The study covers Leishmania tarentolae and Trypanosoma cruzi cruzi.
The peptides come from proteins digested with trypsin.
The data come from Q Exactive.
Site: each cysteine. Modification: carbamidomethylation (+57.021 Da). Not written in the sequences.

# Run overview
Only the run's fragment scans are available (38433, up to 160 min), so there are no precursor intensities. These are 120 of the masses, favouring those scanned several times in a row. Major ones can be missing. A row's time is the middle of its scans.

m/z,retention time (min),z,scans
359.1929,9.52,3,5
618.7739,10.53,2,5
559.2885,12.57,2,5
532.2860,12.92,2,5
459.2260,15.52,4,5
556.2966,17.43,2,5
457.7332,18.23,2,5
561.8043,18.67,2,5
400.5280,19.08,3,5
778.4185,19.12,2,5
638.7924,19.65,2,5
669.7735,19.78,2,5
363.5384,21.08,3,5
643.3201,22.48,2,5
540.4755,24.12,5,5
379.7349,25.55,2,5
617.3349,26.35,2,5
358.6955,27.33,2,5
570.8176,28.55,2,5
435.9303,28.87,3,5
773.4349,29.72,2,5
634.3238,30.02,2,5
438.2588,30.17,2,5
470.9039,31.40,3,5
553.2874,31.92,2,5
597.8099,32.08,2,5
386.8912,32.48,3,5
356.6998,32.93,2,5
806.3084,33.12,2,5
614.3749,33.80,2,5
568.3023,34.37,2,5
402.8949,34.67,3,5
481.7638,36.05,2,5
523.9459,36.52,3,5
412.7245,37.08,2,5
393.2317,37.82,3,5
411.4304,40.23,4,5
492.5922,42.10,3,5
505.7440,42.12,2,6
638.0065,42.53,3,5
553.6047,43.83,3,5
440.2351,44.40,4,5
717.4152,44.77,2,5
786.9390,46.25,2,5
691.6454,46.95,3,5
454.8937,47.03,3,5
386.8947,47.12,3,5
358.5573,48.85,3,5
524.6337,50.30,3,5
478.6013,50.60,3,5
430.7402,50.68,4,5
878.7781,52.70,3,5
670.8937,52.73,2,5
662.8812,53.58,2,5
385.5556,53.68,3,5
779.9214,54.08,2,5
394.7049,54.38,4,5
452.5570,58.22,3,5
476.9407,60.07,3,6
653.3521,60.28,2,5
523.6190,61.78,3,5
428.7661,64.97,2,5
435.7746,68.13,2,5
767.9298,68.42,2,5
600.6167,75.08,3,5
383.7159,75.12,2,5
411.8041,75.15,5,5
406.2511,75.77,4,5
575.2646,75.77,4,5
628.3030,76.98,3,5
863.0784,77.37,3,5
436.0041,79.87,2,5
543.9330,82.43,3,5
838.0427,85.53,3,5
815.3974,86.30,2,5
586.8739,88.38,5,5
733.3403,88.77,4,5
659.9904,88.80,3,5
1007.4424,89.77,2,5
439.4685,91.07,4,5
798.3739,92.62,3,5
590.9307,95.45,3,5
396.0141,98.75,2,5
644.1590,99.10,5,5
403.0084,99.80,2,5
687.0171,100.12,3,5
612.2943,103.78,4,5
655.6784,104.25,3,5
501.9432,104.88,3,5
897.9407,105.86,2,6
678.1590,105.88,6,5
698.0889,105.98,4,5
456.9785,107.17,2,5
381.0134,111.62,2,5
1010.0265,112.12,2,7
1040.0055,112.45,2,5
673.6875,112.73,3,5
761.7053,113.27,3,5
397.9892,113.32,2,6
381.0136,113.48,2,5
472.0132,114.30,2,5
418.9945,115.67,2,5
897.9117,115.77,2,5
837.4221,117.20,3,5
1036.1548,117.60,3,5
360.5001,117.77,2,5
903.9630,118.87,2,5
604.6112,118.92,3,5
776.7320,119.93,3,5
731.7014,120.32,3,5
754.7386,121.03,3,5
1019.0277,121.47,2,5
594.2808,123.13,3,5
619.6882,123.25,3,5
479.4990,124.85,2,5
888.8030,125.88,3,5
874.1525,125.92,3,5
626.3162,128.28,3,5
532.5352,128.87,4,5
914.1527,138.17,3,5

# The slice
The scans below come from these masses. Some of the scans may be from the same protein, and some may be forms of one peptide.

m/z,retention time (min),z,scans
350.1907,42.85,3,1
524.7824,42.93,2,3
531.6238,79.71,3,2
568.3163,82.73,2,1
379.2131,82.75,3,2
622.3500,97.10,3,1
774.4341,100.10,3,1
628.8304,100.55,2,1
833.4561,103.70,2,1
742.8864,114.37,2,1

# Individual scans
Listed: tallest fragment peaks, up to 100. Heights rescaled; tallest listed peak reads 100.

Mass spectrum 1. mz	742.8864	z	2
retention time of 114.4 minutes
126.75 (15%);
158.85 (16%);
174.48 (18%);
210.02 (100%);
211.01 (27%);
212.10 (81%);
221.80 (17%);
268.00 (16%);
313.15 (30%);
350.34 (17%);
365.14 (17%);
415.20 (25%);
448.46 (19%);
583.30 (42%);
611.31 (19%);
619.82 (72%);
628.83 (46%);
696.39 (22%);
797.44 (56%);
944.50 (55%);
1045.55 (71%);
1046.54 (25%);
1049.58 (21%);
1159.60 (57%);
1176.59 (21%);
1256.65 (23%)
Peptide: LDPNTFTLYATTK, confident, 99%
Source protein: Uncharacterized protein (C3747_37g43, A0A2V2X1D8, Trypanosoma cruzi)
Peak labels: {"212.10": "int. PN", "313.15": "int. PNT", "583.30": "y5", "619.82": "y11-H2O++", "628.83": "y11++", "696.39": "y6", "797.44": "y7", "944.50": "y8", "1045.55": "y9", "1159.60": "y10", "1256.65": "y11"}

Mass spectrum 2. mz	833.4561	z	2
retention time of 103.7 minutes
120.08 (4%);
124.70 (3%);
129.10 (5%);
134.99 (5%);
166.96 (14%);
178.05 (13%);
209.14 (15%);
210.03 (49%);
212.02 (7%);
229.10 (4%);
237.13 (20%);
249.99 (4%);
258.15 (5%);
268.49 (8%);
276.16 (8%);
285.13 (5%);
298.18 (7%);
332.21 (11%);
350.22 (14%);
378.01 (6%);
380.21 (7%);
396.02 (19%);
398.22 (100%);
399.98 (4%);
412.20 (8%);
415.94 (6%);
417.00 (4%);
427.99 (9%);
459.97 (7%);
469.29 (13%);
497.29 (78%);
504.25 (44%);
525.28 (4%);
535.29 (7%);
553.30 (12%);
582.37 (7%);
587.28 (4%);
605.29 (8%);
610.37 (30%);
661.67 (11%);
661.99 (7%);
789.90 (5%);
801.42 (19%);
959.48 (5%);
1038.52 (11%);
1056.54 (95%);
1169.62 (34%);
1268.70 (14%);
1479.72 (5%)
Peptide: LFHVIPGTPVTPMEK, confident, 99%
Source protein: Uncharacterized protein (C3747_37g43, A0A2V2X1D8, Trypanosoma cruzi)
Peak labels: {"120.08": "imm(F)", "129.10": "y1-H2O", "209.14": "int. HV-CO", "229.10": "int. PM", "237.13": "int. HV", "258.15": "y2-H2O", "276.16": "y2", "285.13": "int. FH", "298.18": "int. TPV", "350.22": "int. HVI", "380.21": "b3-H2O", "398.22": "b3", "469.29": "a4", "497.29": "b4", "504.25": "y4", "553.30": "int. PGTPVT", "582.37": "a5", "587.28": "y5-H2O", "605.29": "y5", "610.37": "b5", "801.42": "y7", "959.48": "y9", "1038.52": "y10-H2O", "1056.54": "y10", "1169.62": "y11", "1268.70": "y12"}

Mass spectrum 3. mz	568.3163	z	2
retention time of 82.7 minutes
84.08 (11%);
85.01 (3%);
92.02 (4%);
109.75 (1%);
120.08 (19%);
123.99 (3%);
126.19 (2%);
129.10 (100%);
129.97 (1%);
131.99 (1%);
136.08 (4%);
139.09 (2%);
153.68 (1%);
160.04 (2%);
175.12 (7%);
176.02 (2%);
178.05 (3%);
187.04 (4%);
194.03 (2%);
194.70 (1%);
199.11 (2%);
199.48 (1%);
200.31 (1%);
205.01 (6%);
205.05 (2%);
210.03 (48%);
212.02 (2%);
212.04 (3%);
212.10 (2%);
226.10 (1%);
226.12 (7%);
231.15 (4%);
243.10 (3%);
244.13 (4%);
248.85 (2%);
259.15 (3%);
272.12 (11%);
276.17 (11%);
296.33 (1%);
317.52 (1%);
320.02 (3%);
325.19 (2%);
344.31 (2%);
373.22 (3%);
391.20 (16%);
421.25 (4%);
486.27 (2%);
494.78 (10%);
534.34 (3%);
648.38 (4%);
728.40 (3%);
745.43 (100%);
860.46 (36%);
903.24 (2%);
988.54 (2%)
Peptide: FKDPNLFVR, confident, 99%
Source protein: Uncharacterized protein (C3747_37g43, A0A2V2X1D8, Trypanosoma cruzi)
Peak labels: {"84.08": "imm(K-NH3)", "120.08": "imm(F)", "175.12": "y1", "212.10": "int. PN", "244.13": "int. KD", "259.15": "b2-NH3", "276.17": "b2", "325.19": "int. PNL", "373.22": "y6++", "391.20": "b3", "421.25": "y3", "486.27": "y8-NH3++", "494.78": "y8++", "534.34": "y4", "648.38": "y5", "745.43": "y6", "860.46": "y7"}

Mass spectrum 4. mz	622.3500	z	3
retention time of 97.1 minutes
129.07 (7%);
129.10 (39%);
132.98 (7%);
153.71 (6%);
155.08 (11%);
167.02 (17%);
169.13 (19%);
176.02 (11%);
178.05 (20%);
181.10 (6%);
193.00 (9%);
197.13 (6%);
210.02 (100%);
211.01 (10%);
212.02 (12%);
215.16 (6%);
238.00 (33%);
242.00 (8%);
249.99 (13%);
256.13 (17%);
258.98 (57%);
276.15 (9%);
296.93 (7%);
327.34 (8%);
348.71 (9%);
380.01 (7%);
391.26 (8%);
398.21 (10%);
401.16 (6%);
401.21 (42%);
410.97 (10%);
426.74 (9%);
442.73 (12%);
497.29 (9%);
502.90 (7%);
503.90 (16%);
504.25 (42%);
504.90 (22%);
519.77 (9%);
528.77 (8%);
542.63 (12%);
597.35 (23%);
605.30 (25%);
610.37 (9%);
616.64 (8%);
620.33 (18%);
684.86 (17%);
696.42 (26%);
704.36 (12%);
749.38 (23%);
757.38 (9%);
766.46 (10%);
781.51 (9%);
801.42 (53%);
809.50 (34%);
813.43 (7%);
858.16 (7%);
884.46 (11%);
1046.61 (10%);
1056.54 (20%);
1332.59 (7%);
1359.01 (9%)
Against scan 2, this peptide measures about 199.13 Da heavier. Shared peaks include scan 2's y2, y4, y5, y7 and y10. Shifted by that mass: that scan's b3 to 597.35 (b5 here), b4 to 696.42 (b6 here), b5 to 809.50 (b7 here).
Peptide: AKLFHVIPGTPVTPMEK, confident, 99%
Source protein: Uncharacterized protein (C3747_37g43, A0A2V2X1D8, Trypanosoma cruzi)
Peak labels: {"129.10": "y1-H2O", "256.13": "int. PGT", "276.15": "y2", "348.71": "b6++", "401.21": "y7++", "442.73": "y8-H2O++", "504.25": "y4", "519.77": "y10-H2O++", "528.77": "y10++", "597.35": "b5", "605.30": "y5", "696.42": "b6", "704.36": "y6", "781.51": "a7", "801.42": "y7", "809.50": "b7", "884.46": "y8-H2O", "1046.61": "b10-H2O", "1056.54": "y10"}

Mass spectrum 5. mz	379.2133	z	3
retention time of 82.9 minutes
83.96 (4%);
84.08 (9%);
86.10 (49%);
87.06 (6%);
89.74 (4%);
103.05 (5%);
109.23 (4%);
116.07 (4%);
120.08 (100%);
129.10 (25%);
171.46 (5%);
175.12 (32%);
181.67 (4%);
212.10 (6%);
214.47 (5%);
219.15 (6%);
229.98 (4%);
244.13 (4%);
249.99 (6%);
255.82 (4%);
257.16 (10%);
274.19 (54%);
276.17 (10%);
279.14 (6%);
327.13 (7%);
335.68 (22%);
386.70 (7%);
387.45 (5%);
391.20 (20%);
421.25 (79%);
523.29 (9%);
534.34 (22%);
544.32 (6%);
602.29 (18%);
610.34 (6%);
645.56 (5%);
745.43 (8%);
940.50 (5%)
Same neutral mass as scan 3, in a different charge state and at about the same time. Recurring here: scan 3's b2, b3, y1, y3, y4 and y6.
Peptide: FKDPNLFVR, confident, 99%
Source protein: Uncharacterized protein (C3747_37g43, A0A2V2X1D8, Trypanosoma cruzi)
Peak labels: {"84.08": "imm(K-NH3)", "86.10": "imm(L/I)", "87.06": "imm(N)", "120.08": "imm(F)", "175.12": "y1", "212.10": "int. PN", "244.13": "int. KD", "257.16": "y2-NH3", "274.19": "y2", "276.17": "b2", "327.13": "int. DPN", "391.20": "b3", "421.25": "y3", "534.34": "y4", "602.29": "b5", "745.43": "y6"}

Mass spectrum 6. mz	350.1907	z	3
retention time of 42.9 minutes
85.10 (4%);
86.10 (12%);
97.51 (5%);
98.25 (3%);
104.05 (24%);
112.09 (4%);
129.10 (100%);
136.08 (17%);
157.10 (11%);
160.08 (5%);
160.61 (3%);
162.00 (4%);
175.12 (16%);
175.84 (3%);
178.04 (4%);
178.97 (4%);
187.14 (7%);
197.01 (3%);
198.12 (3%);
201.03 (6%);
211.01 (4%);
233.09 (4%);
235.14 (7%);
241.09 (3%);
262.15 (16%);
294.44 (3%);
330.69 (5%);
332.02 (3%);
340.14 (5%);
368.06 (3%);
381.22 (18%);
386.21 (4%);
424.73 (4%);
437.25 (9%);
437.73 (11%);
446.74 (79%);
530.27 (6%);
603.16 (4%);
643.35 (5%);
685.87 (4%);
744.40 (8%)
Peptide: GVMTIRESR, confident, 99%
Source protein: Uncharacterized protein (C3747_37g43, A0A2V2X1D8, Trypanosoma cruzi)
Peak labels: {"86.10": "imm(L/I)", "104.05": "imm(M)", "112.09": "imm(R-NH3)", "129.10": "a2", "157.10": "b2", "175.12": "y1", "233.09": "int. MT", "262.15": "y2", "330.69": "y5++", "381.22": "y6++", "446.74": "y7++", "530.27": "y4-NH3", "643.35": "y5-NH3", "744.40": "y6-NH3"}

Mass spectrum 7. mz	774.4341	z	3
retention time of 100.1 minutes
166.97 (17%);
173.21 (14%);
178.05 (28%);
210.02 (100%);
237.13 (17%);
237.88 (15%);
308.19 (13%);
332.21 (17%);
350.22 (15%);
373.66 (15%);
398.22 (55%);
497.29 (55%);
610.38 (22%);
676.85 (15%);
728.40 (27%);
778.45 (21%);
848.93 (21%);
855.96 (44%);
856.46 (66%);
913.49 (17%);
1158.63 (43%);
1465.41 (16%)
Peptide: LFHVIPGTPVTPMEKLKEQR as its M+1 isotope, probable, 90%
Source protein: Uncharacterized protein (C3747_37g43, A0A2V2X1D8, Trypanosoma cruzi)
Peak labels: {"350.22": "int. HVI", "398.22": "b3", "497.29": "b4", "610.38": "b5", "728.40": "y12++", "855.96": "y15++", "856.46": "y15++ iso1", "1158.63": "y9"}

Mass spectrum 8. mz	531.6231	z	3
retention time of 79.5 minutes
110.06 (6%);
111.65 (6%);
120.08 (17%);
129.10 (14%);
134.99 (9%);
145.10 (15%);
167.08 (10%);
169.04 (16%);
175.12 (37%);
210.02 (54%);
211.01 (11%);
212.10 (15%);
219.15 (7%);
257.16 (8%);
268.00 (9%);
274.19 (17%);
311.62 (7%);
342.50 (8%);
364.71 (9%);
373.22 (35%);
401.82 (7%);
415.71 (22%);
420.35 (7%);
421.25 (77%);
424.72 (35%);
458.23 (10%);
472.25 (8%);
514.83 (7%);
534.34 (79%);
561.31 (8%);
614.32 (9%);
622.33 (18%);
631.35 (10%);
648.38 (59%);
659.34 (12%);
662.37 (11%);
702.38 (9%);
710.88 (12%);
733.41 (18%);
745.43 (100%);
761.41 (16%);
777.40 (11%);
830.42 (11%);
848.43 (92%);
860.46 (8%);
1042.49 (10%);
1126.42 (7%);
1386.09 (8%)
Against scan 5, this peptide measures about 457.23 Da heavier. The peaks in common include that scan's y1, y2, y3, y4 and y6. Moved by the same mass: that scan's b2 to 733.41 (b6 here), b3 to 848.43 (b7 here).
Peptide: ATERFKDPNLFVR, confident, 99%
Source protein: Uncharacterized protein (C3747_37g43, A0A2V2X1D8, Trypanosoma cruzi)
Peak labels: {"120.08": "imm(F)", "145.10": "a2", "175.12": "y1", "212.10": "int. PN", "257.16": "y2-NH3", "274.19": "y2", "364.71": "y6-NH3++", "373.22": "y6++", "415.71": "b7-H2O++", "421.25": "y3", "424.72": "b7++", "458.23": "b4", "534.34": "y4", "561.31": "int. ERFK", "631.35": "y5-NH3", "648.38": "y5", "702.38": "y11-NH3++", "710.88": "y11++", "733.41": "b6", "745.43": "y6", "761.41": "y12++", "830.42": "b7-H2O", "848.43": "b7", "860.46": "y7", "1042.49": "b9-NH3"}

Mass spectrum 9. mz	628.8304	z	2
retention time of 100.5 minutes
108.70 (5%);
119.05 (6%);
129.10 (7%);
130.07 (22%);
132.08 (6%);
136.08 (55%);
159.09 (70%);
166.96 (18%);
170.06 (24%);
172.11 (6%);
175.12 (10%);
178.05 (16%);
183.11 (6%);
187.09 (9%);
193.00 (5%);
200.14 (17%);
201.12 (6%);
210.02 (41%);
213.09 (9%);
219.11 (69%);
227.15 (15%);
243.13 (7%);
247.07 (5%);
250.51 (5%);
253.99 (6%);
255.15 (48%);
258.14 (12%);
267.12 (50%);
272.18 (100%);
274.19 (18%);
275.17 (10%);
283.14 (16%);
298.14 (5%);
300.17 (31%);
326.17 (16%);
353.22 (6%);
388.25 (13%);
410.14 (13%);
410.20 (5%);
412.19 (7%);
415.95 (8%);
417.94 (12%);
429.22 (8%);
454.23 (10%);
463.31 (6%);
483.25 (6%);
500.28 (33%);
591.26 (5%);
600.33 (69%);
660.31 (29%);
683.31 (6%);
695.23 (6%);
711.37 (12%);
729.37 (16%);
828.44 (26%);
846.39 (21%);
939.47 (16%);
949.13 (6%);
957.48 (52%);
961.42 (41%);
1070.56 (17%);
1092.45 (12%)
Peptide: WLEVEPDIQK, confident, 99%
Source protein: Uncharacterized protein (C3747_37g43, A0A2V2X1D8, Trypanosoma cruzi)
Peak labels: {"129.10": "y1-H2O", "159.09": "imm(W)", "258.14": "y2-NH3", "272.18": "a2", "275.17": "y2", "300.17": "b2", "326.17": "int. VEP", "388.25": "y3", "454.23": "int. PDIQ", "600.33": "y5", "711.37": "y6-H2O", "729.37": "y6", "828.44": "y7", "939.47": "y8-H2O", "957.48": "y8", "1070.56": "y9"}
Probable second peptide in the scan: YMDWCPEVR, charge 2, m/z 628.27; its peaks: y1 175.12, y2 274.19, b3 410.14, y4 500.28, y5 660.31, y6 846.39, y7 961.42

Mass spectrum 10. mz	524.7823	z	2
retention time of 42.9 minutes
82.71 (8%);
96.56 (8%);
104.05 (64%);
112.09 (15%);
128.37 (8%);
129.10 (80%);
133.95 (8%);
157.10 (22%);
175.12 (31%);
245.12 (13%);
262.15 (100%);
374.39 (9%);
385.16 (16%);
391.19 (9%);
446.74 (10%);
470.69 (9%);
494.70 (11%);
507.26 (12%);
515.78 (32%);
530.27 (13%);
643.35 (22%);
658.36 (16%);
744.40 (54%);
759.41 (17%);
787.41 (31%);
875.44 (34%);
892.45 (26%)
Same neutral mass as scan 6, in a different charge state and at about the same time. The peaks in common include scan 6's b2, y1, y2 and y7++.
Peptide: GVMTIRESR, confident, 99%
Source protein: Uncharacterized protein (C3747_37g43, A0A2V2X1D8, Trypanosoma cruzi)
Peak labels: {"104.05": "imm(M)", "112.09": "imm(R-NH3)", "129.10": "a2", "157.10": "b2", "175.12": "y1", "245.12": "y2-NH3", "262.15": "y2", "391.19": "y3", "446.74": "y7++", "515.78": "prec-H2O++", "530.27": "y4-NH3", "643.35": "y5-NH3", "658.36": "b6", "744.40": "y6-NH3", "759.41": "a7", "787.41": "b7", "875.44": "y7-NH3"}

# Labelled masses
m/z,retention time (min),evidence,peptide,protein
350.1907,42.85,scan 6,GVMTIRESR,Uncharacterized protein (A0A2V2X1D8)
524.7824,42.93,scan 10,GVMTIRESR,Uncharacterized protein (A0A2V2X1D8)
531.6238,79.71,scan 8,ATERFKDPNLFVR,Uncharacterized protein (A0A2V2X1D8)
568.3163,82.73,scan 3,FKDPNLFVR,Uncharacterized protein (A0A2V2X1D8)
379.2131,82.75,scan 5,FKDPNLFVR,Uncharacterized protein (A0A2V2X1D8)
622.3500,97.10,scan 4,AKLFHVIPGTPVTPMEK,Uncharacterized protein (A0A2V2X1D8)
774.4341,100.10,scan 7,LFHVIPGTPVTPMEKLKEQR as its M+1 isotope,Uncharacterized protein (A0A2V2X1D8)
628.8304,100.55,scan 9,WLEVEPDIQK,Uncharacterized protein (A0A2V2X1D8)
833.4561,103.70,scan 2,LFHVIPGTPVTPMEK,Uncharacterized protein (A0A2V2X1D8)
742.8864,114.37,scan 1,LDPNTFTLYATTK,Uncharacterized protein (A0A2V2X1D8)

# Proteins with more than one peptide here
- Scans 1, 2, 3, 4, 5, 6, 7, 8, 9 and 10: 8 peptides of Uncharacterized protein (C3747_37g43, A0A2V2X1D8, Trypanosoma cruzi). These scans cover residues 29-50, 72-93, 100-109 and 158-170 of its 185 residues.